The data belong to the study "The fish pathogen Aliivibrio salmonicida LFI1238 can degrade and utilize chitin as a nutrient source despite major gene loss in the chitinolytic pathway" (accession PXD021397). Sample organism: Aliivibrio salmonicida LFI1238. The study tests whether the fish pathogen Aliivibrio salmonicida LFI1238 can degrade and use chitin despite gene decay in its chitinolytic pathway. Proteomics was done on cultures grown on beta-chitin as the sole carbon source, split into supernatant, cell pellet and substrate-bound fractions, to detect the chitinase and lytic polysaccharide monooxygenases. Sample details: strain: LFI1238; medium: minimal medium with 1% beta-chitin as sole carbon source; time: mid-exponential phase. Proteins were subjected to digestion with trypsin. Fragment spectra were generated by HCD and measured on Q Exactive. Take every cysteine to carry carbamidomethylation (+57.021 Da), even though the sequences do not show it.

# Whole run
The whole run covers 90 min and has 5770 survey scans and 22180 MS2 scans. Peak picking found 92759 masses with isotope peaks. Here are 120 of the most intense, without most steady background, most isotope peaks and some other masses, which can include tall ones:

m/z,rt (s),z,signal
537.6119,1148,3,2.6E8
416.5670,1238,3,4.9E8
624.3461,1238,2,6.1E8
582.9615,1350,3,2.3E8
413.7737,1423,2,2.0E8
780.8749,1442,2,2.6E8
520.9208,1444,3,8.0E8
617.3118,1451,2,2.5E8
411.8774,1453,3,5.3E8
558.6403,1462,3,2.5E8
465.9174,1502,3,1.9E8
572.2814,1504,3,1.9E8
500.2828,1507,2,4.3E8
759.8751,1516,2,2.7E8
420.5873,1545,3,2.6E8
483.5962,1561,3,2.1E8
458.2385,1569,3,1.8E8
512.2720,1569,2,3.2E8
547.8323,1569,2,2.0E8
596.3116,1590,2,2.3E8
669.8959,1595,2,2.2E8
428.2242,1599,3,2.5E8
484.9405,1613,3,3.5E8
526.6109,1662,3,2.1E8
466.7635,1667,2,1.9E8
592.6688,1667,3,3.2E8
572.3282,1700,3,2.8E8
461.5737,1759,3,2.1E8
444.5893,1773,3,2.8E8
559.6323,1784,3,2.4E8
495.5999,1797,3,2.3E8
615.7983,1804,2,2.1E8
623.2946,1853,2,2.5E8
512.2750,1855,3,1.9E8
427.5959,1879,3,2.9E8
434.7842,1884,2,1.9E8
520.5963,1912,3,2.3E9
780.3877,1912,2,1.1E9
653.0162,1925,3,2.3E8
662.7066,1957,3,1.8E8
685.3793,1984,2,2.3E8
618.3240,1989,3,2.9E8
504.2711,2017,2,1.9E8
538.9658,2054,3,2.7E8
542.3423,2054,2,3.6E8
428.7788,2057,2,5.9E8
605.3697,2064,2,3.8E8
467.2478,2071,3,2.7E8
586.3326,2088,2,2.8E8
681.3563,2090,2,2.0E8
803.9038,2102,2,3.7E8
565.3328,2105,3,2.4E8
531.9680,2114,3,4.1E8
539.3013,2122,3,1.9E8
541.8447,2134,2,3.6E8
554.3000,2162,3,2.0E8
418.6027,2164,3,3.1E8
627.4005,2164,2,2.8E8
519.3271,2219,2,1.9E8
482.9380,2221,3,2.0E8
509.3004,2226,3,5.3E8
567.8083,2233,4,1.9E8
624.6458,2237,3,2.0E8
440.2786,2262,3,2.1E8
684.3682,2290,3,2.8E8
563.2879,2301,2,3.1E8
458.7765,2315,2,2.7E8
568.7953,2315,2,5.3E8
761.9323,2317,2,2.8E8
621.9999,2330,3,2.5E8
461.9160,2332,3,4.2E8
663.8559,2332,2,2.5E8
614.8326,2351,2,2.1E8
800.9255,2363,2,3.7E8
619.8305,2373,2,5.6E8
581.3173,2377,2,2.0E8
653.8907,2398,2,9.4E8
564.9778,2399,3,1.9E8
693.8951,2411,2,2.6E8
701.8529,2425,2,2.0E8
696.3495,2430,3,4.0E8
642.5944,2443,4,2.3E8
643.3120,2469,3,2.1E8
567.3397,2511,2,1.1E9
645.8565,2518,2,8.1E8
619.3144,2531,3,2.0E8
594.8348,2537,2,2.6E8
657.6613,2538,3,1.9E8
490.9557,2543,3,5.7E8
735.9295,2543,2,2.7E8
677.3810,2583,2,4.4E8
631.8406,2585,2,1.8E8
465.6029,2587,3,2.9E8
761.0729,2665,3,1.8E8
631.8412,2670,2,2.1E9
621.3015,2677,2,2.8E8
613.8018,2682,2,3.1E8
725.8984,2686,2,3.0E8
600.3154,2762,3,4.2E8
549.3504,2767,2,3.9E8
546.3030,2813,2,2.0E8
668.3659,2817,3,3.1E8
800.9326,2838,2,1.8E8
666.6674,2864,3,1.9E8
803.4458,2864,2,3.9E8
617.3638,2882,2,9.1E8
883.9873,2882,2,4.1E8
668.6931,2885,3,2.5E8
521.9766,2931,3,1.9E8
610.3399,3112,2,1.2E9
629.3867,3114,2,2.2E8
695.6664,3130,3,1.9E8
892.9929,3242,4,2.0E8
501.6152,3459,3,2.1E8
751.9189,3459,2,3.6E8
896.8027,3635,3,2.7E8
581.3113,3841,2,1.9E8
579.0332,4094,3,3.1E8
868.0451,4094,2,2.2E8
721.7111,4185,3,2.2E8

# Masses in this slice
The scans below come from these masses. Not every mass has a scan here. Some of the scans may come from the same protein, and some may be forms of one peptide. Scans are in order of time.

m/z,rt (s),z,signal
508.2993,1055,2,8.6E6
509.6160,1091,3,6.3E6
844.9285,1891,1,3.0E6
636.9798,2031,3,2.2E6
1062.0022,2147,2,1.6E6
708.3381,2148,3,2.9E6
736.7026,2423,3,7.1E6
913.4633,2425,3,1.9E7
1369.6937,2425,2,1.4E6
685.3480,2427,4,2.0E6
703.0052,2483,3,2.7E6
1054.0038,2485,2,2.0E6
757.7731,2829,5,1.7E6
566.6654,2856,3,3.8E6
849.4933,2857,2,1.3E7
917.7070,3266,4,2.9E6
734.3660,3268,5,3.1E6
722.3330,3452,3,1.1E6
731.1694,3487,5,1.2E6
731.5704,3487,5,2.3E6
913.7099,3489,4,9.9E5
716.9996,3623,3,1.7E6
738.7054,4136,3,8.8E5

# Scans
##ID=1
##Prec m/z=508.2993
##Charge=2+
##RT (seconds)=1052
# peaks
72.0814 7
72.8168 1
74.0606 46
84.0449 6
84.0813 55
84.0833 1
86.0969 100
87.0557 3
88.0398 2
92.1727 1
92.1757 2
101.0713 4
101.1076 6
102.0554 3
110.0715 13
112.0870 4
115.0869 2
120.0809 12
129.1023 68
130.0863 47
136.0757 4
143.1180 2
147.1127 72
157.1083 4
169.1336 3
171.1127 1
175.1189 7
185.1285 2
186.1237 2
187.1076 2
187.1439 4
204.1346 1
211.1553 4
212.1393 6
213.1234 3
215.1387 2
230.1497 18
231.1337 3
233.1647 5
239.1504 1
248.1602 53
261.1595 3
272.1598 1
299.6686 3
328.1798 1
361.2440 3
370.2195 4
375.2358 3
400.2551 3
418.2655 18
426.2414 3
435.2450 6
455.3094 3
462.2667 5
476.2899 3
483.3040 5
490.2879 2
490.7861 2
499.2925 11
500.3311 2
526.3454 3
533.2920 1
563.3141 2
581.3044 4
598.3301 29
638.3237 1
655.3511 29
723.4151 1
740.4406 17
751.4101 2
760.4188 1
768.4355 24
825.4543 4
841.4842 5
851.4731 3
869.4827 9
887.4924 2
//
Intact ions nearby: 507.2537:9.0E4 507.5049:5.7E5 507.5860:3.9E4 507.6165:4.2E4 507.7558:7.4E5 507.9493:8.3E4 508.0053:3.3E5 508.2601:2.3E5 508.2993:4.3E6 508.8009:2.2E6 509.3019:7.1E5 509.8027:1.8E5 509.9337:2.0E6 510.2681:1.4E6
Peak labels: V immonium = 72.0814; T immonium = 74.0606; K-NH3 immonium = 84.0813; L/I immonium = 86.0969; N immonium = 87.0557; D immonium = 88.0398; K immonium = 101.1076; R-NH3 immonium = 112.0870; y1-H2O = 129.1023; y1-NH3 = 130.0863; internal GL-CO = 143.1180; y1 = 147.1127; internal GL = 171.1127; internal LT-CO = 187.1439; internal LT = 215.1387; y2-H2O = 230.1497; y2-NH3 = 231.1337; b2-NH3 = 239.1504; y2 = 248.1602; internal GLT = 272.1598; b5++ = 299.6686; b6++ = 328.1798; y3 = 361.2440; b3 = 370.2195; y4-H2O = 400.2551; y4 = 418.2655; b8-H2O++ = 426.2414; b8++ = 435.2450; a4 = 455.3094; b4 = 483.3040; parent-H2O++ = 499.2925; y5 = 533.2920; b5-NH3 = 581.3044; b5 = 598.3301; b6-NH3 = 638.3237; b6 = 655.3511; a7 = 740.4406; b7-NH3 = 751.4101; y7 = 760.4188; b7 = 768.4355; y8-H2O = 841.4842; b8-H2O = 851.4731; b8 = 869.4827
Best candidate: RVNLDGLTK
ID confidence: 99%

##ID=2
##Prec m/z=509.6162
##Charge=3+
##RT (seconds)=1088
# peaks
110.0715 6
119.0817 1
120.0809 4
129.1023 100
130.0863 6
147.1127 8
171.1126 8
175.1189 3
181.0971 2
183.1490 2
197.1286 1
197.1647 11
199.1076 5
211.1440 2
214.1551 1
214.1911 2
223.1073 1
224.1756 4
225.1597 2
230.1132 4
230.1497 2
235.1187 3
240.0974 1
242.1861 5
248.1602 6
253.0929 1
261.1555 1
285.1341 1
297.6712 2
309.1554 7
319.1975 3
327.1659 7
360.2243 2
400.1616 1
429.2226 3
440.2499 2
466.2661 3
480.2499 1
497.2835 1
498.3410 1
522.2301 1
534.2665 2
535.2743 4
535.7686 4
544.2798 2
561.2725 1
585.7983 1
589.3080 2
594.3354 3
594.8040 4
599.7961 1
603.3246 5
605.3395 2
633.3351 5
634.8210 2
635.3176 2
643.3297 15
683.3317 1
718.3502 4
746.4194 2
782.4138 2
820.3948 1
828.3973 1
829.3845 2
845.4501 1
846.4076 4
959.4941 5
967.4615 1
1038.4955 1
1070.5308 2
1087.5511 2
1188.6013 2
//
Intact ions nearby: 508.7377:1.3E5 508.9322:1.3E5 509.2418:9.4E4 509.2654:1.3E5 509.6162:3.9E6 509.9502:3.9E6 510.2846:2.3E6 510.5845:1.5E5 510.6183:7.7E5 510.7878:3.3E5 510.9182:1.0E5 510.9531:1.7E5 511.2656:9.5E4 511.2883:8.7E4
Peak labels: H immonium = 110.0715; F immonium = 120.0809; y1-H2O = 129.1023; y1-NH3 = 130.0863; y1 = 147.1127; a2 = 214.1911; b2-H2O = 224.1756; b2-NH3 = 225.1597; y2-H2O = 230.1497; b2 = 242.1861; y2 = 248.1602; internal PTQ-H2O = 309.1554; y3 = 319.1975; internal PTQ = 327.1659; internal DHF = 400.1616; y11+++ = 429.2226; internal IPTQ = 440.2499; y4 = 466.2661; y8++ = 480.2499; y9-H2O++ = 535.2743; y9-NH3++ = 535.7686; y9++ = 544.2798; y10-H2O++ = 585.7983; y10++ = 594.8040; y5 = 603.3246; y11-NH3++ = 634.8210; y11-NH3++ 13C = 635.3176; y11++ = 643.3297; internal PTQLQD = 683.3317; y6 = 718.3502; y7-H2O = 828.3973; y7-NH3 = 829.3845; y7 = 846.4076; y8 = 959.4941; y9-NH3 = 1070.5308; y9 = 1087.5511; y10 = 1188.6013
Best candidate: KIPTQLQDHFATK
ID confidence: 99%

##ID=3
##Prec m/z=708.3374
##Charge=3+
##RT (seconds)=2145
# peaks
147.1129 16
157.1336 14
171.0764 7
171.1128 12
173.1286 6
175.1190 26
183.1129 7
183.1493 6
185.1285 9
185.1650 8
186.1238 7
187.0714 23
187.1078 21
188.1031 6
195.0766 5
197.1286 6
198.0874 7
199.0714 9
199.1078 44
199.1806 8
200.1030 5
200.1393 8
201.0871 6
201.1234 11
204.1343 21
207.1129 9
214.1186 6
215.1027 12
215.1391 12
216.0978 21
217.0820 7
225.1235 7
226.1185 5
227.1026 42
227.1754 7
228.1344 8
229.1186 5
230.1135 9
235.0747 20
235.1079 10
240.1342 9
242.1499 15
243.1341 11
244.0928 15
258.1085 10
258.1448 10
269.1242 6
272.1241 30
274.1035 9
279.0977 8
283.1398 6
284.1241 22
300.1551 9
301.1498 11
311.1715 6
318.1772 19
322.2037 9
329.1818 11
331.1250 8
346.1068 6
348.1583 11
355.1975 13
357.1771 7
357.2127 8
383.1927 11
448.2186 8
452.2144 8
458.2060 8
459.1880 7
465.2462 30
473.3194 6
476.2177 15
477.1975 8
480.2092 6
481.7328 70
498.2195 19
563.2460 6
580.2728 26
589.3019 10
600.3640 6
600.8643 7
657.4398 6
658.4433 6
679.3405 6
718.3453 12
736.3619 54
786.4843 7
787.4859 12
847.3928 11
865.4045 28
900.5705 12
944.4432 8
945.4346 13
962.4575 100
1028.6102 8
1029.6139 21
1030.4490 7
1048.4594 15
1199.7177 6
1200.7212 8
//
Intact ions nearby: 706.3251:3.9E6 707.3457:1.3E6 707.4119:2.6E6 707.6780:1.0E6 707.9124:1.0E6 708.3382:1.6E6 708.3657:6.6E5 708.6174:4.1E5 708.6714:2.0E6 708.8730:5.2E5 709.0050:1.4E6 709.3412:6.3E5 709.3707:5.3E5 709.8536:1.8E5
Peak labels: y1 = 147.1129; internal GL = 171.1128; y2-H2O = 186.1238; internal GE = 187.0714; y2-NH3 = 187.1078; internal QS-CO = 188.1031; internal QS-H2O = 198.0874; internal ES-H2O = 199.0714; internal PE-CO = 199.1078; y2 = 204.1343; internal IE-CO = 215.1391; internal QS = 216.0978; internal ES = 217.0820; b2-NH3 = 225.1235; internal PE = 227.1026; internal SM(ox) = 235.0747; b2 = 242.1499; internal IE = 243.1341; internal GEG = 244.0928; internal ESG = 274.1035; internal PEG = 284.1241; internal EGL = 300.1551; y3-NH3 = 301.1498; b3-H2O = 311.1715; y3 = 318.1772; b3 = 329.1818; internal SGEG = 331.1250; internal SM(ox)I = 348.1583; internal GEGL = 357.1771; internal PEGV = 383.1927; y4-NH3 = 448.2186; b4-H2O = 458.2060; b4-NH3 = 459.1880; y4 = 465.2462; b4 = 476.2177; y9++ = 481.7328; internal PEGVD = 498.2195; y5-NH3 = 563.2460; y5 = 580.2728; b5 = 589.3019; y6 = 679.3405; b6 = 718.3453; y7 = 736.3619; y8-H2O = 847.3928; y8 = 865.4045; y9-H2O = 944.4432; y9-NH3 = 945.4346; y9 = 962.4575; b10-H2O = 1030.4490; b10 = 1048.4594
Best candidate: LQSM(ox)IESGEGLPEGVDFNGK
ID confidence: 99%
Another precursor seems to contribute: DVGIEIEAIAVRK (2+), giving b2 = 215.1027; b3 = 272.1241; y4 = 473.3194; y6 = 657.4398; y7 = 786.4843; y9 = 1028.6102

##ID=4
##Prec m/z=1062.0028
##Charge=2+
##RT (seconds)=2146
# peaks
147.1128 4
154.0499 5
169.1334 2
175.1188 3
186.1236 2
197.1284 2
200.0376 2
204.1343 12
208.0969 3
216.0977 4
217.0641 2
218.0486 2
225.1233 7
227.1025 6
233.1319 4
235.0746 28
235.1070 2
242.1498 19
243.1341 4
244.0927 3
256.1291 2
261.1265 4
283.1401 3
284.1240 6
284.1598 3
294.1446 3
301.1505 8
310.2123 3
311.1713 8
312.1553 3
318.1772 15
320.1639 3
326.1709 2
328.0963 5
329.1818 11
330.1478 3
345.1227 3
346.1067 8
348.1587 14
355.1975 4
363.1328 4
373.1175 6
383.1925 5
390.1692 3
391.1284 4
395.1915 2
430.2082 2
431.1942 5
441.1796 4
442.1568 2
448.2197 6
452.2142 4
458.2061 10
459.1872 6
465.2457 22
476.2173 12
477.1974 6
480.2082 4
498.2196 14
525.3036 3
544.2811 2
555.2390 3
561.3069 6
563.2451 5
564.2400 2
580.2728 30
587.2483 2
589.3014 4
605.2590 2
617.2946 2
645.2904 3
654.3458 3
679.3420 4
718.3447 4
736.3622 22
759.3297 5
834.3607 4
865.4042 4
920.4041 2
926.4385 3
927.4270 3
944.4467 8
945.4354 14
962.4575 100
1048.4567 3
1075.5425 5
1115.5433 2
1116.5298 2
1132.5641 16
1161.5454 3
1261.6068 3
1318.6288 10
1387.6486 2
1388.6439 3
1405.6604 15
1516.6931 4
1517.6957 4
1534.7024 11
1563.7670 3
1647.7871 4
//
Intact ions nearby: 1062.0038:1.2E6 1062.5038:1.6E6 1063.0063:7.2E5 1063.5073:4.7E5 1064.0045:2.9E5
The same neutral mass as scan 3, in a different charge state and at about the same time. Recurring here: scan 3's y2, y3, y4, y5, y6, y7, y8 and y9.
Peak labels: y1 = 147.1128; y2-H2O = 186.1236; y2 = 204.1343; internal QS = 216.0977; internal SM(ox)-H2O = 217.0641; b2-NH3 = 225.1233; internal PE = 227.1025; internal M(ox)I-CO = 233.1319; internal SM(ox) = 235.0746; b2 = 242.1498; internal IE = 243.1341; internal GEG = 244.0927; internal M(ox)I = 261.1265; internal PEG = 284.1240; y3-NH3 = 301.1505; b3-H2O = 311.1713; b3-NH3 = 312.1553; y3 = 318.1772; b3 = 329.1818; internal SM(ox)I-H2O = 330.1478; internal QSM(ox)-H2O = 345.1227; internal SM(ox)I = 348.1587; internal QSM(ox) = 363.1328; internal PEGV = 383.1925; internal M(ox)IE = 390.1692; y4-NH3 = 448.2197; b4-H2O = 458.2061; b4-NH3 = 459.1872; y4 = 465.2457; b4 = 476.2173; internal PEGVD = 498.2196; b5-CH4SO = 525.3036; a5 = 561.3069; y5-NH3 = 563.2451; y5 = 580.2728; b5 = 589.3014; internal PEGVDF = 645.2904; b6-CH4SO = 654.3458; y6 = 679.3420; b6 = 718.3447; y7 = 736.3622; y8 = 865.4042; y9-H2O = 944.4467; y9-NH3 = 945.4354; y9 = 962.4575; b10 = 1048.4567; y10 = 1075.5425; y11-NH3 = 1115.5433; y11 = 1132.5641; b11 = 1161.5454; y12 = 1261.6068; y13 = 1318.6288; b13 = 1387.6486; y14-NH3 = 1388.6439; y14 = 1405.6604; y15-H2O = 1516.6931; y15-H2O 13C = 1517.6957; y15 = 1534.7024; y16 = 1647.7871
Best candidate: LQSM(ox)IESGEGLPEGVDFNGK
ID confidence: 99%

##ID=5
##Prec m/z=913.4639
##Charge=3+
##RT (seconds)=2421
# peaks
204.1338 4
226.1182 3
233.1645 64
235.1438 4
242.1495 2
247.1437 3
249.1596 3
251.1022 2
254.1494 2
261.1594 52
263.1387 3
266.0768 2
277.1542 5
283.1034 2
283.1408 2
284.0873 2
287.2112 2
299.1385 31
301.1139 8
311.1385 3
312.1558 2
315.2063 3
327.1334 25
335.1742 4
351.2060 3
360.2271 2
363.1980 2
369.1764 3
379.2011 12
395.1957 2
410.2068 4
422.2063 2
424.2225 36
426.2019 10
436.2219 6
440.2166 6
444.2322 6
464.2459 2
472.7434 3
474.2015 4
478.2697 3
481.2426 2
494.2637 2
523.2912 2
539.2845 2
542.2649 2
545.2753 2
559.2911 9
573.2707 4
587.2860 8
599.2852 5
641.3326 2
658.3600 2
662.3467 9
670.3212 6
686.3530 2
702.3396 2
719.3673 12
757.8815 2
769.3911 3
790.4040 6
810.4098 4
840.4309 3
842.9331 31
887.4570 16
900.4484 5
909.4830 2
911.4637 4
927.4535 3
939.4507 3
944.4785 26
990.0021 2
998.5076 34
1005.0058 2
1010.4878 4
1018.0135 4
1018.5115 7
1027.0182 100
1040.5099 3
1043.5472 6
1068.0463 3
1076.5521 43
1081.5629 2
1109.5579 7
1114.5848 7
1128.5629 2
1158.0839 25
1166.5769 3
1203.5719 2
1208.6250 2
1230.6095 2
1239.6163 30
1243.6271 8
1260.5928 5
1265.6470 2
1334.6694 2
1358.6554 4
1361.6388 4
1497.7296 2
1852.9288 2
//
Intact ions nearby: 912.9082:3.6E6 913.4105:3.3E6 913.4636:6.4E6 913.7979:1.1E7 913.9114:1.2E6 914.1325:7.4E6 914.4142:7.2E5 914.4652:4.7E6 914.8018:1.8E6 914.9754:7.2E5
Peak labels: internal GPA = 226.1182; a2 = 233.1645; internal YV-CO = 235.1438; internal IY-CO = 249.1596; internal VGP = 254.1494; b2 = 261.1594; internal YV = 263.1387; internal IY = 277.1542; internal GPAG = 283.1408; internal YY-CO = 299.1385; internal PVD = 312.1558; internal YY = 327.1334; y3 = 363.1980; internal GPVD = 369.1764; b3 = 424.2225; internal YYV = 426.2019; internal IYY = 440.2166; y9++ = 444.2322; y4 = 464.2459; y10++ = 472.7434; internal IYYV = 539.2845; a4 = 559.2911; b4 = 587.2860; a5 = 658.3600; y6 = 662.3467; b5 = 686.3530; y7-NH3 = 702.3396; y7 = 719.3673; y15++ = 757.8815; y8 = 790.4040; b7 = 840.4309; y17++ = 842.9331; y9 = 887.4570; y18++ = 900.4484; y10-NH3 = 927.4535; y10 = 944.4785; y20-NH3++ = 990.0021; y20++ = 998.5076; y21-H2O++ = 1018.0135; y21-NH3++ = 1018.5115; y21++ = 1027.0182; y11 = 1043.5472; y22-NH3++ = 1068.0463; y22++ = 1076.5521; y12 = 1114.5848; y23++ = 1158.0839; y24-H2O++ = 1230.6095; y24++ = 1239.6163; y13 = 1243.6271; y14 = 1358.6554; y15-NH3 = 1497.7296
Best candidate: FIYYVGPVDAVRDEAVGPAGPTTSTR
ID confidence: 99%
Another precursor seems to contribute: NADYTGYEAAVAYTMGK (2+), giving y2 = 204.1338; b3 = 301.1139; y3 = 335.1742; y4 = 436.2219; y5 = 599.2852; y6 = 670.3212; y7 = 769.3911; y9 = 911.4637; y10 = 1040.5099; y11 = 1203.5719; y12 = 1260.5928; y13 = 1361.6388

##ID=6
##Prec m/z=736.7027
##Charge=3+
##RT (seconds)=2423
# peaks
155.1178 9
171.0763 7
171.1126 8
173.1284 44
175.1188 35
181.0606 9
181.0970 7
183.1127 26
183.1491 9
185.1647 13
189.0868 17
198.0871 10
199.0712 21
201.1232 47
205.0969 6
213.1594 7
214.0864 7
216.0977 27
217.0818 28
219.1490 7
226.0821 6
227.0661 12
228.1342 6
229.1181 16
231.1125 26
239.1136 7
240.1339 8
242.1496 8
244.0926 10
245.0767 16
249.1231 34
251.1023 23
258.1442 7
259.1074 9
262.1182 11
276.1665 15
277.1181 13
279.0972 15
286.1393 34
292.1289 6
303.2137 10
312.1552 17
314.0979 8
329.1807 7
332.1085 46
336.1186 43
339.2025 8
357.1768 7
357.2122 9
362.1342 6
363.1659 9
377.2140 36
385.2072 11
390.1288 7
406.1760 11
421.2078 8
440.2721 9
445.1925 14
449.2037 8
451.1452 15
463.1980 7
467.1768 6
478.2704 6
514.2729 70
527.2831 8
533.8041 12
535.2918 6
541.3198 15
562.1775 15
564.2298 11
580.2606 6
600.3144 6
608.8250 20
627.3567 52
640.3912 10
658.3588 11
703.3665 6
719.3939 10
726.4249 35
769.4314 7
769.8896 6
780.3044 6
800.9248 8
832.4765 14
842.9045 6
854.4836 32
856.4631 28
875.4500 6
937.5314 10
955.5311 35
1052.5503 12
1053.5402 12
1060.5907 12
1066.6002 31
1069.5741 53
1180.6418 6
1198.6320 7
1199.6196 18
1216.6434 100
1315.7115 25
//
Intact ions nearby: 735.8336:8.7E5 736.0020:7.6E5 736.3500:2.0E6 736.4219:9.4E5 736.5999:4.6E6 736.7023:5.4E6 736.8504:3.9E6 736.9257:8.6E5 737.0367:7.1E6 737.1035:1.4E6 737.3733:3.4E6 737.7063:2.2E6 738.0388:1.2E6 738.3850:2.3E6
Peak labels: a2 = 173.1284; y1 = 175.1188; b2-H2O = 183.1127; internal LV-CO = 185.1647; internal SE-CO = 189.0868; internal NT-H2O = 198.0871; internal SE-H2O = 199.0712; b2 = 201.1232; internal LV = 213.1594; internal NT = 216.0977; internal SE = 217.0818; internal ED-H2O = 227.0661; internal QV = 228.1342; internal DL = 229.1181; internal HT = 239.1136; internal ED = 245.0767; internal DY-CO = 251.1023; internal FN = 262.1182; y2 = 276.1665; internal DY = 279.0972; internal GDL = 286.1393; b3-H2O = 312.1552; internal SED-H2O = 314.0979; internal TQV = 329.1807; internal SED = 332.1085; internal DYG = 336.1186; internal FNT = 363.1659; y3 = 377.2140; internal GDLV = 385.2072; b4 = 445.1925; internal YGDL = 449.2037; internal DYGD = 451.1452; y8++ = 478.2704; y4 = 514.2729; y9++ = 535.2918; y10-NH3++ = 600.3144; y10++ = 608.8250; y5 = 627.3567; y11++ = 658.3588; y6 = 726.4249; b7 = 780.3044; y14++ = 800.9248; y7 = 854.4836; y8 = 955.5311; y9-NH3 = 1052.5503; y9 = 1069.5741; y10-H2O = 1198.6320; y10-NH3 = 1199.6196; y10 = 1216.6434; y11 = 1315.7115
Best candidate: LSEDYGDLVFNTQVIHTTR
ID confidence: 99%

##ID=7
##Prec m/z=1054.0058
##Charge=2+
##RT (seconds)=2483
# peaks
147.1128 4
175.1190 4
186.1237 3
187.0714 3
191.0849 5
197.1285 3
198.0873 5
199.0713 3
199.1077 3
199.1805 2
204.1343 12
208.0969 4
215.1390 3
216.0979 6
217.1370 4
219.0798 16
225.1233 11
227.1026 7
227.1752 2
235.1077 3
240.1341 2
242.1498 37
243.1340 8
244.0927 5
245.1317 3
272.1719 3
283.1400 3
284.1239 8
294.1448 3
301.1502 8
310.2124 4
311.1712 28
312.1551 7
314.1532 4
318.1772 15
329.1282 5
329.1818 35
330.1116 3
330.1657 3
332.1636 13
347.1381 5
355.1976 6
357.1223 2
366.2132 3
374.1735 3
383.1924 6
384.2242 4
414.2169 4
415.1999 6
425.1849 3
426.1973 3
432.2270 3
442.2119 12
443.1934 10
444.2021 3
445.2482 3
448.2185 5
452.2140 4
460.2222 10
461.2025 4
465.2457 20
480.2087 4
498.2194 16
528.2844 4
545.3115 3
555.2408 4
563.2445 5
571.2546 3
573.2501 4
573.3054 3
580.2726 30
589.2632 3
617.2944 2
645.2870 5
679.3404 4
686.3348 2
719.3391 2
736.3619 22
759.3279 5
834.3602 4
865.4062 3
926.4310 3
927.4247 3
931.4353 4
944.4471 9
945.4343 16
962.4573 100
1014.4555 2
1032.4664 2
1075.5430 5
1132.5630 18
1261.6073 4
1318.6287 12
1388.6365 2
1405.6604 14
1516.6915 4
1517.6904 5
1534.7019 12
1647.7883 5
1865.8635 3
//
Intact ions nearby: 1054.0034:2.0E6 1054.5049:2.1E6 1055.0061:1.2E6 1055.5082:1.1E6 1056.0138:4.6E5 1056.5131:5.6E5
Relative to scan 3, this peptide measures about 15.99 Da lighter. Recurring here: scan 3's y2, y3, y4, y5, y6, y7, y8 and y9. Moved by the same mass: scan 3's b4 to 460.2222, b5 to 573.3054, b10 to 1032.4664.
Peak labels: y1 = 147.1128; y2-H2O = 186.1237; internal GE = 187.0714; internal SM-CO = 191.0849; internal QS-H2O = 198.0873; internal PE-CO = 199.1077; y2 = 204.1343; internal IE-CO = 215.1390; internal QS = 216.0979; internal MI-CO = 217.1370; internal SM = 219.0798; b2-NH3 = 225.1233; internal PE = 227.1026; b2 = 242.1498; internal IE = 243.1340; internal GEG = 244.0927; internal MI = 245.1317; internal PEG = 284.1239; y3-NH3 = 301.1502; b3-H2O = 311.1712; b3-NH3 = 312.1551; internal SMI-H2O = 314.1532; y3 = 318.1772; internal QSM-H2O = 329.1282; b3 = 329.1818; internal IES = 330.1657; internal SMI = 332.1636; internal QSM = 347.1381; internal MIE = 374.1735; internal PEGV = 383.1924; a4 = 432.2270; b4-H2O = 442.2119; b4-NH3 = 443.1934; y4-NH3 = 448.2185; b4 = 460.2222; y4 = 465.2457; internal PEGVD = 498.2194; a5 = 545.3115; y5-NH3 = 563.2445; b5 = 573.3054; y5 = 580.2726; internal PEGVDF = 645.2870; y6 = 679.3404; y7-NH3 = 719.3391; y7 = 736.3619; y8 = 865.4062; y9-H2O = 944.4471; y9-NH3 = 945.4343; y9 = 962.4573; b10-H2O = 1014.4555; b10 = 1032.4664; y10 = 1075.5430; y11 = 1132.5630; y12 = 1261.6073; y13 = 1318.6287; y14-NH3 = 1388.6365; y14 = 1405.6604; y15-H2O = 1516.6915; y15-H2O 13C = 1517.6904; y15 = 1534.7019; y16 = 1647.7883; y18 = 1865.8635
Best candidate: LQSMIESGEGLPEGVDFNGK
ID confidence: 99%

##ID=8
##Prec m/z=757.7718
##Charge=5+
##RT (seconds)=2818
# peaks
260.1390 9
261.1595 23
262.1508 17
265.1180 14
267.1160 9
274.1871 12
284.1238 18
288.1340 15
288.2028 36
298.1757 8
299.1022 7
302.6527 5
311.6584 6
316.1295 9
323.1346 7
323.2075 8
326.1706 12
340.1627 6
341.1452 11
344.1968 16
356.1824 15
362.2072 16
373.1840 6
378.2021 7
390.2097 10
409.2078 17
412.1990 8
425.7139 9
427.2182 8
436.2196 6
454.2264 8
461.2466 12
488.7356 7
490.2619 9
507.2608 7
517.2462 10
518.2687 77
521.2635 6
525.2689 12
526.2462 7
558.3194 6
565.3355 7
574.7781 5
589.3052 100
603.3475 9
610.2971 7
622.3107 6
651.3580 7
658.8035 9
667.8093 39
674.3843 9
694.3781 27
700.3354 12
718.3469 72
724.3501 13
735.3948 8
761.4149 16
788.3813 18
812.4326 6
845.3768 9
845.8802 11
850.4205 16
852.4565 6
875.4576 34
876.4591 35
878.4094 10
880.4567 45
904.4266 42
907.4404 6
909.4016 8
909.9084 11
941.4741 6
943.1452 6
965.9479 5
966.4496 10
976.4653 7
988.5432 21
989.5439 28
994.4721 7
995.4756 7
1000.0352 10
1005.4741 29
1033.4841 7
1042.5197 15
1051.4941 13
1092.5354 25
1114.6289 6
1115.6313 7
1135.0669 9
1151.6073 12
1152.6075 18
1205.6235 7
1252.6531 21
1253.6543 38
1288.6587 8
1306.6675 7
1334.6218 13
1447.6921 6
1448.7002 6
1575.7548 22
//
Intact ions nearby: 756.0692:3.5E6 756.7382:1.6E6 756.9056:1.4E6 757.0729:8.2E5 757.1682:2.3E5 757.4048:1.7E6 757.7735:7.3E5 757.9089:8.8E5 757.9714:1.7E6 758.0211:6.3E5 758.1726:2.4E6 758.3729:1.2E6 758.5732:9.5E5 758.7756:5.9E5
Peak labels: internal TW-CO = 260.1390; internal PAD = 284.1238; internal TW = 288.1340; b5-H2O++ = 302.6527; b5++ = 311.6584; internal EW = 316.1295; internal PPK = 323.2075; internal PDI = 326.1706; internal GPAD = 341.1452; internal FTL-H2O = 344.1968; b3-H2O = 356.1824; internal FTL = 362.2072; y3-NH3 = 373.1840; y3 = 390.2097; b7++ = 425.7139; internal PDIT = 427.2182; b8++ = 454.2264; y4 = 461.2466; b9-H2O++ = 488.7356; b10-H2O++ = 517.2462; y5 = 518.2687; b4 = 521.2635; internal PADLQ = 525.2689; b10++ = 526.2462; internal PPKLE = 565.3355; b11++ = 574.7781; y6 = 589.3052; b12++ = 610.2971; b5 = 622.3107; b13-H2O++ = 658.8035; b13++ = 667.8093; internal PPKLEE = 694.3781; y7-H2O = 700.3354; y7 = 718.3469; b14++ = 724.3501; b6 = 735.3948; b15++ = 788.3813; b7 = 850.4205; y8 = 904.4266; b8 = 907.4404; b9-H2O = 976.4653; b9 = 994.4721; b9 13C = 995.4756; y9 = 1005.4741; b10-H2O = 1033.4841; b10 = 1051.4941; b21++ = 1135.0669; b13 = 1334.6218; b14 = 1447.6921; b14 13C = 1448.7002; b15 = 1575.7548
Best candidate: HVHFTLDGSGPADLQPPKLEEWPDITWEAGANTR
ID confidence: 99%

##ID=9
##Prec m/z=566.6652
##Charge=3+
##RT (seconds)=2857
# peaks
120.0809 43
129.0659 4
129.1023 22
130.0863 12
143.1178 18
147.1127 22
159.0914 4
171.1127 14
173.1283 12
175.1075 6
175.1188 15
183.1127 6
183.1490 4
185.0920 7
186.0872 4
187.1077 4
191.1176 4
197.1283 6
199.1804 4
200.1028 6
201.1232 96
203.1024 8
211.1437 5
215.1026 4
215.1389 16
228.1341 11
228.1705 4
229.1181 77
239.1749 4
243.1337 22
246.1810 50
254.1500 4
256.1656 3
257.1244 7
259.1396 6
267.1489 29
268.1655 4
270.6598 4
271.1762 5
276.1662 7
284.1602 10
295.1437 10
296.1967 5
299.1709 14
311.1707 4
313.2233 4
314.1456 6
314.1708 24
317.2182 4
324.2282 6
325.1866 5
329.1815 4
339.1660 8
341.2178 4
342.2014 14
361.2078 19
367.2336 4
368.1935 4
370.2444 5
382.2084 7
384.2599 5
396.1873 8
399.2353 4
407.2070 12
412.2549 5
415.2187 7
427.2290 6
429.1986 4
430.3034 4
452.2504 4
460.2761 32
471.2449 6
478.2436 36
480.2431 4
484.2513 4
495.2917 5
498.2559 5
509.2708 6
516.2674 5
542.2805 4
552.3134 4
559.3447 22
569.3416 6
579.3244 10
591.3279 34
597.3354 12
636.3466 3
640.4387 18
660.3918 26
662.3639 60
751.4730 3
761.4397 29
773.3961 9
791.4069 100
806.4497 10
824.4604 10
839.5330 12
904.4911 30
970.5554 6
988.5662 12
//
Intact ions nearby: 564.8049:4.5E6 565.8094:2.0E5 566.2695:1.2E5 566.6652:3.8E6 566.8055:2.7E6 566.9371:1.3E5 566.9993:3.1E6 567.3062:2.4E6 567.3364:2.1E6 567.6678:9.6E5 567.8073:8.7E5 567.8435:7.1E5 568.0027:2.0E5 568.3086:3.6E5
Peak labels: y1-H2O = 129.1023; y1-NH3 = 130.0863; a2 = 143.1178; y1 = 147.1127; b2 = 171.1127; internal GIG = 228.1341; y2-H2O = 228.1705; y2 = 246.1810; internal GAQ = 257.1244; internal QGL = 299.1709; a4 = 313.2233; internal GAQG = 314.1456; internal VVD = 314.1708; internal GGLT = 329.1815; b4 = 341.2178; y3 = 361.2078; a5 = 384.2599; b5 = 412.2549; internal TVVD = 415.2187; y4 = 460.2761; y5 = 559.3447; a7 = 569.3416; b7-H2O = 579.3244; b7 = 597.3354; y6 = 660.3918; y7 = 761.4397; b10-H2O = 806.4497; b10 = 824.4604; y10-H2O = 970.5554; y10 = 988.5662
Best candidate: LGIGAQGLGGLTTVVDVK
ID confidence: 99%
Another precursor seems to contribute: FFAQPILLGK (2+), giving b2 = 295.1437; y3 = 317.2182; y4 = 430.3034; y6 = 640.4387; y8 = 839.5330

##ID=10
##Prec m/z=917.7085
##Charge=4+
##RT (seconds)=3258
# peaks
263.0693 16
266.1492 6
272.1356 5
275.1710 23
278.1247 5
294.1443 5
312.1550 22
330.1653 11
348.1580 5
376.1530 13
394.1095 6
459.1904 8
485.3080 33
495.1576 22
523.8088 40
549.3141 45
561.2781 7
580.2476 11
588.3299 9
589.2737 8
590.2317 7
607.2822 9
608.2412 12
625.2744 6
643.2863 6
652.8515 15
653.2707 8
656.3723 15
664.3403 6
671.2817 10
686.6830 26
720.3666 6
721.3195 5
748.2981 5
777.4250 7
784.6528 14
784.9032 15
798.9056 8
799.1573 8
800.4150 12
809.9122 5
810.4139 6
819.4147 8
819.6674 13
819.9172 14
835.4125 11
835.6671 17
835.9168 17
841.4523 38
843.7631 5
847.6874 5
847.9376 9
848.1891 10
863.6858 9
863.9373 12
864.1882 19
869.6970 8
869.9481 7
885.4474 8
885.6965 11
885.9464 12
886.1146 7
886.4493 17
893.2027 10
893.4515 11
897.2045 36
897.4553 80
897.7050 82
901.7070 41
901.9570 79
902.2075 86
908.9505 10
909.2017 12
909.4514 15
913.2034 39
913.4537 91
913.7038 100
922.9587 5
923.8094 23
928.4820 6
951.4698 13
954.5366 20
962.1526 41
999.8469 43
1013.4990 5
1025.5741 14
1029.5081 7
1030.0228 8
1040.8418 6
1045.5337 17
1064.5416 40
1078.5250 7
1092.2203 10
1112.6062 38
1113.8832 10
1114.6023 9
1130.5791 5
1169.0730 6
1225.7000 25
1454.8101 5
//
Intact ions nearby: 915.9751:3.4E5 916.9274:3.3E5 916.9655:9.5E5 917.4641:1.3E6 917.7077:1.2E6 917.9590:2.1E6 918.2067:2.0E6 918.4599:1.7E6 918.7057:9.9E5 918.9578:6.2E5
Peak labels: y2-NH3 = 272.1356; b3-H2O = 312.1550; b3 = 330.1653; internal SLM(ox) = 348.1580; b4-H2O = 459.1904; y8++ = 523.8088; y4 = 549.3141; y9++ = 588.3299; b6-CH4SO = 607.2822; a6 = 643.2863; y10++ = 652.8515; b6-H2O = 653.2707; y5 = 664.3403; b6 = 671.2817; y17+++ = 686.6830; b7-CH4SO = 720.3666; y6 = 777.4250; y20+++ = 800.4150; y13++ = 809.9122; y13++ 13C = 810.4139; y28++++ = 835.4125; y28++++ 13C = 835.6671; y28++++ 13C2 = 835.9168; y29++++ = 863.6858; y29++++ 13C = 863.9373; y29++++ 13C2 = 864.1882; y30++++ = 885.4474; y30++++ 13C = 885.6965; y30++++ 13C2 = 885.9464; y22+++ = 886.1146; y22+++ 13C = 886.4493; parent-CH4SO++++ = 901.7070; parent-CH4SO++++ 13C = 901.9570; parent-CH4SO++++ 13C2 = 902.2075; parent-H2O++++ = 913.2034; parent-NH3++++ = 913.4537; parent-NH3++++ 13C = 913.7038; y15++ = 922.9587; y23+++ = 923.8094; y16++ = 951.4698; y24+++ = 962.1526; y25+++ = 999.8469; y26+++ = 1045.5337; y27+++ = 1064.5416; y18-NH3++ = 1078.5250
Best candidate: ESLM(ox)GHIDIQELIDRGPENAEEELRLDIFNR
ID confidence: 99%

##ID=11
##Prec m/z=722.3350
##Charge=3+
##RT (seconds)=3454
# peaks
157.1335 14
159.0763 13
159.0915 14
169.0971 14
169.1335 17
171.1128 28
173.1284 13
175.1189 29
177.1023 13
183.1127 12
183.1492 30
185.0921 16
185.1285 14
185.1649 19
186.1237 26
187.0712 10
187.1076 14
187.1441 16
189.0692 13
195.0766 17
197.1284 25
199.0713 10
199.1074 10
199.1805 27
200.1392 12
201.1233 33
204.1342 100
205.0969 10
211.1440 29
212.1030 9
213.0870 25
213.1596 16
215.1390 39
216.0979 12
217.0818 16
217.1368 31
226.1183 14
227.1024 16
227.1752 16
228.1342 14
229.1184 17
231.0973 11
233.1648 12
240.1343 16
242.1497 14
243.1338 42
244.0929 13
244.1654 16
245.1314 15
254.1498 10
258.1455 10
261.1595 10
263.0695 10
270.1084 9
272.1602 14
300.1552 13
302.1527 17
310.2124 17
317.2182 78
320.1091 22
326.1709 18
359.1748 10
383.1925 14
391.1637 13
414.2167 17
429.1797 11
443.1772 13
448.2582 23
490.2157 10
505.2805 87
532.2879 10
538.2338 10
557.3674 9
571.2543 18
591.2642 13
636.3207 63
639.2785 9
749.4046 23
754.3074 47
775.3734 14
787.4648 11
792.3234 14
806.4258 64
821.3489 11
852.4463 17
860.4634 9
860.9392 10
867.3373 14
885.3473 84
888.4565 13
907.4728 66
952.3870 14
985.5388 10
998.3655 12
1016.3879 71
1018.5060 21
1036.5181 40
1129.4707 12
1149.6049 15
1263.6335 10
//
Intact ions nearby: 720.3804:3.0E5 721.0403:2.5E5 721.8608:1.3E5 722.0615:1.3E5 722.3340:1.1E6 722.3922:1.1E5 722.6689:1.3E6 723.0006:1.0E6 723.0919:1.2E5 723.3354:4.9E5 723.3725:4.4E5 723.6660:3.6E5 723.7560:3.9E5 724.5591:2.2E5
Peak labels: internal TG = 159.0763; internal GL = 171.1128; y2-H2O = 186.1237; y2-NH3 = 187.1076; internal MG = 189.0692; b2-CH4SO = 199.0713; y2 = 204.1342; internal ET-H2O = 213.0870; internal LE-CO = 215.1390; internal TD = 217.0818; internal ML-CO = 217.1368; internal ET = 231.0973; internal LE = 243.1338; internal ML = 245.1314; internal TGL-H2O = 254.1498; b2 = 263.0695; internal TGL = 272.1602; internal GLM = 302.1527; y3 = 317.2182; internal MGM = 320.1091; internal GLMG = 359.1748; b3 = 391.1637; b7++ = 443.1772; y4 = 448.2582; y5 = 505.2805; b4 = 538.2338; y6 = 636.3207; b5 = 639.2785; y7 = 749.4046; b6 = 754.3074; y8 = 806.4258; b7-CH4SO = 821.3489; b7-H2O = 867.3373; b7 = 885.3473; y9 = 907.4728; b8-CH4SO = 952.3870; b8 = 1016.3879; y10-H2O = 1018.5060; y10 = 1036.5181; b9 = 1129.4707; y11 = 1149.6049
Best candidate: M(ox)DKFTDMMLETGLMGMIGK
ID confidence: 99%

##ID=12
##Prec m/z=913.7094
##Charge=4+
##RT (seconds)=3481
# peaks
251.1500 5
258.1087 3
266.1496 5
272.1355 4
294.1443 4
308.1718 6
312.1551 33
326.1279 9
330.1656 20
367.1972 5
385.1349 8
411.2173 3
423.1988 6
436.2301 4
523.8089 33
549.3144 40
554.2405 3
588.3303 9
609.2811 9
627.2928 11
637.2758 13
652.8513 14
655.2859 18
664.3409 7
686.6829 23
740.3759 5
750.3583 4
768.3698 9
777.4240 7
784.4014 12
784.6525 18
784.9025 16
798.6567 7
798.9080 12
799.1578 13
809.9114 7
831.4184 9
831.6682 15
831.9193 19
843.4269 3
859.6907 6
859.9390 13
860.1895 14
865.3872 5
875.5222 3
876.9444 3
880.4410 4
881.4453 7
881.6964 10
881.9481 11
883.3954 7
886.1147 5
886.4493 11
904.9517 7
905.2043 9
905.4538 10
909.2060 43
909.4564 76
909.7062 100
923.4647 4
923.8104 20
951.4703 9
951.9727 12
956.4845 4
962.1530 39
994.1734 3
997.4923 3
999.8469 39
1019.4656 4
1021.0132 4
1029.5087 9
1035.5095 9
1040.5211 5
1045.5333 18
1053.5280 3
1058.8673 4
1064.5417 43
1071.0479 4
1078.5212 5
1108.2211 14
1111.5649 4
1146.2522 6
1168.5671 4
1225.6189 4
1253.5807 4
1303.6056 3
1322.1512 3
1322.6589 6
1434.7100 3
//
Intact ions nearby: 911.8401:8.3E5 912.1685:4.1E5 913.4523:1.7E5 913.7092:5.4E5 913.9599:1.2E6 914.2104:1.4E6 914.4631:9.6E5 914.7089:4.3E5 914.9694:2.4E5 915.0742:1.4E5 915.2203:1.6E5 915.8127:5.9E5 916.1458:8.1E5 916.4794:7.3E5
Compared with scan 10, the neutral mass is about 16.00 Da lighter. Recurring here: scan 10's y16++, y17+++, y22+++, y23+++, y24+++, y25+++, y26+++ and y27+++. Moved by the same mass, divided by the ion's charge: that scan's b6 to 655.2859, y28++++ to 831.4184, y29++++ to 859.6907, y30++++ to 881.4453.
Peak labels: internal HI = 251.1500; internal QE = 258.1087; y2-NH3 = 272.1355; internal GHI = 308.1718; b3-H2O = 312.1551; internal MGH = 326.1279; b3 = 330.1656; internal GHID = 423.1988; y3 = 436.2301; y8++ = 523.8089; y4 = 549.3144; y9++ = 588.3303; b11++ = 627.2928; b6-H2O = 637.2758; y10++ = 652.8513; b6 = 655.2859; y5 = 664.3409; y17+++ = 686.6829; b13++ = 740.3759; b7-H2O = 750.3583; b7 = 768.3698; y6 = 777.4240; y13++ = 809.9114; y28++++ = 831.4184; y28++++ 13C = 831.6682; y28++++ 13C2 = 831.9193; y21+++ = 843.4269; y29++++ = 859.6907; y29++++ 13C = 859.9390; y29++++ 13C2 = 860.1895; b8-H2O = 865.3872; y30++++ = 881.4453; y30++++ 13C = 881.6964; y30++++ 13C2 = 881.9481; b8 = 883.3954; y22+++ = 886.1147; y22+++ 13C = 886.4493; parent-H2O++++ = 909.2060; parent-NH3++++ = 909.4564; parent-NH3++++ 13C = 909.7062; y23+++ = 923.8104; y16++ = 951.4703; y16++ 13C = 951.9727; y24+++ = 962.1530; y25+++ = 999.8469; y17-NH3++ = 1021.0132; y26+++ = 1045.5333; y27+++ = 1064.5417; y18-NH3++ = 1078.5212; y28+++ = 1108.2211; b11 = 1253.5807; b23++ = 1303.6056
Best candidate: ESLMGHIDIQELIDRGPENAEEELRLDIFNR
ID confidence: 99%

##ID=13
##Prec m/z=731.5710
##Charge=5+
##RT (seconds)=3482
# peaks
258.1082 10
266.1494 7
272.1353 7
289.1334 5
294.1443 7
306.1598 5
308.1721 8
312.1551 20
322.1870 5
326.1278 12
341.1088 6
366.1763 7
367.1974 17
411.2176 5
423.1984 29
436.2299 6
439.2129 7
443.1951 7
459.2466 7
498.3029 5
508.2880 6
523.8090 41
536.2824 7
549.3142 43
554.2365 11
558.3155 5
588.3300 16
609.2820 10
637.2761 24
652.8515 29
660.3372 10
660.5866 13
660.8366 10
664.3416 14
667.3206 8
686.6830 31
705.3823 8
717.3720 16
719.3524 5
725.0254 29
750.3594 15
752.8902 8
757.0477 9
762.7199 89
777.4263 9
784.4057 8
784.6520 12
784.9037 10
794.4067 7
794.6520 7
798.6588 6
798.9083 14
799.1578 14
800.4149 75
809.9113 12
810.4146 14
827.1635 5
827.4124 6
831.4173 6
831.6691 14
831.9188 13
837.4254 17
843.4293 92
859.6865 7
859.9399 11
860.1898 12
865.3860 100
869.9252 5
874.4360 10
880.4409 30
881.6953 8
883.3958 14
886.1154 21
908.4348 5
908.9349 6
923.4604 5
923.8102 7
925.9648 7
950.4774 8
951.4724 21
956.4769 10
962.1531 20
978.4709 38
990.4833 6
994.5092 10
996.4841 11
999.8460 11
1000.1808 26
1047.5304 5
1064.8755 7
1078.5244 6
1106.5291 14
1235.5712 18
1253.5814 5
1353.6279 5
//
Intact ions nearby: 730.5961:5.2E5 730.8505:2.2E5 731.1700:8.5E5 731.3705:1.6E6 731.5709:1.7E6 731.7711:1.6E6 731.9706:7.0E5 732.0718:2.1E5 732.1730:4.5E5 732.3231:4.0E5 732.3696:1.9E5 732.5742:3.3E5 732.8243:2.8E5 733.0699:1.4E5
Peak labels: internal QE = 258.1082; y2-NH3 = 272.1353; internal GHI = 308.1721; b3-H2O = 312.1551; internal MGH = 326.1278; internal HID = 366.1763; internal GHID = 423.1984; y3 = 436.2299; internal LMGH = 439.2129; b4-H2O = 443.1951; internal LIDR = 498.3029; y8++ = 523.8090; y4 = 549.3142; y9++ = 588.3300; b6-H2O = 637.2761; y10++ = 652.8515; y5 = 664.3416; y17+++ = 686.6830; y11++ = 717.3720; y18+++ = 725.0254; b7-H2O = 750.3594; y12++ = 752.8902; y19+++ = 762.7199; y6 = 777.4263; y20+++ = 800.4149; y13++ = 809.9113; y13++ 13C = 810.4146; y21+++ = 843.4293; b8-H2O = 865.3860; y14++ = 874.4360; b8 = 883.3958; y22+++ = 886.1154; y23+++ = 923.8102; y16++ = 951.4724; y24+++ = 962.1531; b9-H2O = 978.4709; b9 = 996.4841; y25+++ = 999.8460; y25+++ 13C = 1000.1808; y18-NH3++ = 1078.5244; b10-H2O = 1106.5291; b11-H2O = 1235.5712; b11 = 1253.5814
Best candidate: ESLMGHIDIQELIDRGPENAEEELRLDIFNR selected as M+2
ID confidence: 99%

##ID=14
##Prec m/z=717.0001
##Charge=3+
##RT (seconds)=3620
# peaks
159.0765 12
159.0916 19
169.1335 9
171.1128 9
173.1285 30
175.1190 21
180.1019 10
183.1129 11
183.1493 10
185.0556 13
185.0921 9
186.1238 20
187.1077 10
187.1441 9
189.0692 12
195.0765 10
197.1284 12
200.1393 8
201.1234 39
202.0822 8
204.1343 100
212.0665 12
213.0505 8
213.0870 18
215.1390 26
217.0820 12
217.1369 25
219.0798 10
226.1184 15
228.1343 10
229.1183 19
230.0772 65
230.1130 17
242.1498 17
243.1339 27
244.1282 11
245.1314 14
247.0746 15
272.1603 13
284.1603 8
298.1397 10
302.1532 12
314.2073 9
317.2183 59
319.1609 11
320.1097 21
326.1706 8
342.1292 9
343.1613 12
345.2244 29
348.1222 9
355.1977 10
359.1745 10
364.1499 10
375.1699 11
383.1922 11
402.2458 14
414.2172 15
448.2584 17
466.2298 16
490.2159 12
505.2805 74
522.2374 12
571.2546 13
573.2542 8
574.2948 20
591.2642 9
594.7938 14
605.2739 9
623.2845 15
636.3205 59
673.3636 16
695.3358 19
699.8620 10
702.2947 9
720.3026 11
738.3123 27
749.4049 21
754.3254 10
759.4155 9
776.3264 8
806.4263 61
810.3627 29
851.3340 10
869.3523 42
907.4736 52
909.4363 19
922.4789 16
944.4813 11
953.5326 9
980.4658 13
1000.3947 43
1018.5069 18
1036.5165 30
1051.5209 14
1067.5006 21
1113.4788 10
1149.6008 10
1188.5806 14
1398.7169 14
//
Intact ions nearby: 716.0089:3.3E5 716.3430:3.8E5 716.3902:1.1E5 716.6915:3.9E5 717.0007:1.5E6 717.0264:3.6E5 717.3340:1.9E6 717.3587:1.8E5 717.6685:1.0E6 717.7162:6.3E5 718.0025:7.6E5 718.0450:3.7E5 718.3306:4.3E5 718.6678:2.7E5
Against scan 11, the neutral mass is about 16.00 Da lighter. Shared peaks include that scan's y4, y5, y6, y7, y8, y9, y10 and y11. Moved by the same mass: that scan's b4 to 522.2374, b5 to 623.2845, b6 to 738.3123, b7 to 869.3523, b8 to 1000.3947.
Peak labels: y2-H2O = 186.1238; y2-NH3 = 187.1077; y2 = 204.1343; a2 = 219.0798; b2 = 247.0746; internal TGL = 272.1603; internal GLM = 302.1532; y3 = 317.2183; internal MGM = 320.1097; internal TDM = 348.1222; internal GLMG = 359.1745; internal FTD = 364.1499; b3 = 375.1699; y4 = 448.2584; y5 = 505.2805; b4 = 522.2374; b5-H2O = 605.2739; b5 = 623.2845; y6 = 636.3205; b6-H2O = 720.3026; b6 = 738.3123; y7 = 749.4049; y8 = 806.4263; b7 = 869.3523; y9 = 907.4736; b8 = 1000.3947; y10-H2O = 1018.5069; y10 = 1036.5165; b9 = 1113.4788; y11 = 1149.6008
Best candidate: MDKFTDMMLETGLMGMIGK
ID confidence: 99%
Another precursor seems to contribute: SLLQVTDLTLSAVDTQFDGK (3+), giving b2 = 201.1234; b3 = 314.2073; y3 = 319.1609; y4 = 466.2298; y6 = 695.3358; y7 = 810.3627; y8 = 909.4363; y9 = 980.4658; y10 = 1067.5006

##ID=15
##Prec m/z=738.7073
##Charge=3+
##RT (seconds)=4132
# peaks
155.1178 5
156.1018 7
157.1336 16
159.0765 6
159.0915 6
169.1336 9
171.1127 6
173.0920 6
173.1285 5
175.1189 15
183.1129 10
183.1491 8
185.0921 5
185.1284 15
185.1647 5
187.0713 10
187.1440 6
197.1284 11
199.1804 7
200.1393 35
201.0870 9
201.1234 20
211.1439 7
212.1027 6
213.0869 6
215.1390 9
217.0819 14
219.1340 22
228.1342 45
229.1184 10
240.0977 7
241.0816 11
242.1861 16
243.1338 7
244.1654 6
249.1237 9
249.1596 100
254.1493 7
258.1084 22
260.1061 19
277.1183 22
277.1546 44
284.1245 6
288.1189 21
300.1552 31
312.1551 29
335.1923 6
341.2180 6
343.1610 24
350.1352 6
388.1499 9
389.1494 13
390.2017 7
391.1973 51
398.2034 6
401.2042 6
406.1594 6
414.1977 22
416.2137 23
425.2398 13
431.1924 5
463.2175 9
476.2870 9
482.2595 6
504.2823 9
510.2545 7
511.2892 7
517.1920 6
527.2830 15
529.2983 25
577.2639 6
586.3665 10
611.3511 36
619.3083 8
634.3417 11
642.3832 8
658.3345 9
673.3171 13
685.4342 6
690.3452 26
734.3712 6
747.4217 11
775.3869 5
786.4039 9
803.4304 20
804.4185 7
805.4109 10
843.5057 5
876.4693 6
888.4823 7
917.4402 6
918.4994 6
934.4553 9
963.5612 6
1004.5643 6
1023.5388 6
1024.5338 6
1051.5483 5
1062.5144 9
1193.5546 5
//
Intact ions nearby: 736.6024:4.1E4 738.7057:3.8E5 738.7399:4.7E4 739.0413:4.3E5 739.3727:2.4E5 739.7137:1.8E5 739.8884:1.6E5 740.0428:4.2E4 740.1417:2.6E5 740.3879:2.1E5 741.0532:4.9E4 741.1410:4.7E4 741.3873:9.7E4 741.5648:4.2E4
Peak labels: y2-H2O = 201.1234; y2 = 219.1340; a2 = 249.1596; b2 = 277.1546; internal SEA = 288.1189; internal IDA = 300.1552; internal INI = 341.2180; internal NID = 343.1610; internal EFE-H2O = 388.1499; internal MQE = 389.1494; internal FEL = 390.2017; b3 = 391.1973; y4-H2O = 401.2042; internal EFE = 406.1594; internal NIDA = 414.1977; internal KSEA = 416.2137; internal DALM = 431.1924; a4 = 476.2870; b4 = 504.2823; b5 = 619.3083; y6 = 634.3417; b6-NH3 = 673.3171; b6 = 690.3452; y7 = 747.4217; b7-NH3 = 786.4039; b7 = 803.4304; y8 = 876.4693; b8-NH3 = 917.4402; y9 = 1023.5388; y9 13C = 1024.5338
Best candidate: YINIDALMQEFELKSEALS
ID confidence: 99%

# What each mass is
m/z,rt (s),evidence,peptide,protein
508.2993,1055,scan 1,RVNLDGLTK,Fumarate hydratase class I (B6EKE8)
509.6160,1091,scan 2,KIPTQLQDHFATK,ParA chromosome partitioning protein (B6EP07)
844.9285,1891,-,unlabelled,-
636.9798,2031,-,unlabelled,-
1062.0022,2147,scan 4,LQSM(ox)IESGEGLPEGVDFNGK,Fumarate hydratase class I (B6EKE8)
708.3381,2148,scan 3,LQSM(ox)IESGEGLPEGVDFNGK,Fumarate hydratase class I (B6EKE8)
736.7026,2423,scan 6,LSEDYGDLVFNTQVIHTTR,ParA chromosome partitioning protein (B6EP07)
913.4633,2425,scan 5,FIYYVGPVDAVRDEAVGPAGPTTSTR,Fumarate hydratase class I (B6EKE8)
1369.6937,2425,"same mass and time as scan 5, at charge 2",FIYYVGPVDAVRDEAVGPAGPTTSTR,Fumarate hydratase class I (B6EKE8)
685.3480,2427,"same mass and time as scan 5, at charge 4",FIYYVGPVDAVRDEAVGPAGPTTSTR,Fumarate hydratase class I (B6EKE8)
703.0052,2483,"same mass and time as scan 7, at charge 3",LQSMIESGEGLPEGVDFNGK,Fumarate hydratase class I (B6EKE8)
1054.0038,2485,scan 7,LQSMIESGEGLPEGVDFNGK,Fumarate hydratase class I (B6EKE8)
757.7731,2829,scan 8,HVHFTLDGSGPADLQPPKLEEWPDITWEAGANTR,Fumarate hydratase class I (B6EKE8)
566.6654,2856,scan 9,LGIGAQGLGGLTTVVDVK,Fumarate hydratase class I (B6EKE8)
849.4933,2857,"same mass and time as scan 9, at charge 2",LGIGAQGLGGLTTVVDVK,Fumarate hydratase class I (B6EKE8)
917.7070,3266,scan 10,ESLM(ox)GHIDIQELIDRGPENAEEELRLDIFNR,Fumarate hydratase class I (B6EKE8)
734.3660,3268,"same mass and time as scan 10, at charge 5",ESLM(ox)GHIDIQELIDRGPENAEEELRLDIFNR,Fumarate hydratase class I (B6EKE8)
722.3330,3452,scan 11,M(ox)DKFTDMMLETGLMGMIGK,Fumarate hydratase class I (B6EKE8)
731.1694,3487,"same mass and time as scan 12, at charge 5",ESLMGHIDIQELIDRGPENAEEELRLDIFNR,Fumarate hydratase class I (B6EKE8)
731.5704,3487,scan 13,ESLMGHIDIQELIDRGPENAEEELRLDIFNR selected as M+2,Fumarate hydratase class I (B6EKE8)
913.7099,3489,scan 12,ESLMGHIDIQELIDRGPENAEEELRLDIFNR,Fumarate hydratase class I (B6EKE8)
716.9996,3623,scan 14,MDKFTDMMLETGLMGMIGK,Fumarate hydratase class I (B6EKE8)
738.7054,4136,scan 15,YINIDALMQEFELKSEALS,ParA chromosome partitioning protein (B6EP07)

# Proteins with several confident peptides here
- Scans 1, 3, 4, 5, 7, 8, 9, 10, 11, 12, 13 and 14: 7 peptides of Fumarate hydratase class I (VSAL_I1347, B6EKE8). These scans cover residues 218-248, 252-269, 293-335 and 364-428 of its 514 residues.
- Scans 2, 6 and 15: 3 peptides of ParA chromosome partitioning protein (VSAL_I0058, B6EP07). These scans cover residues 195-226 and 247-265 of its 265 residues.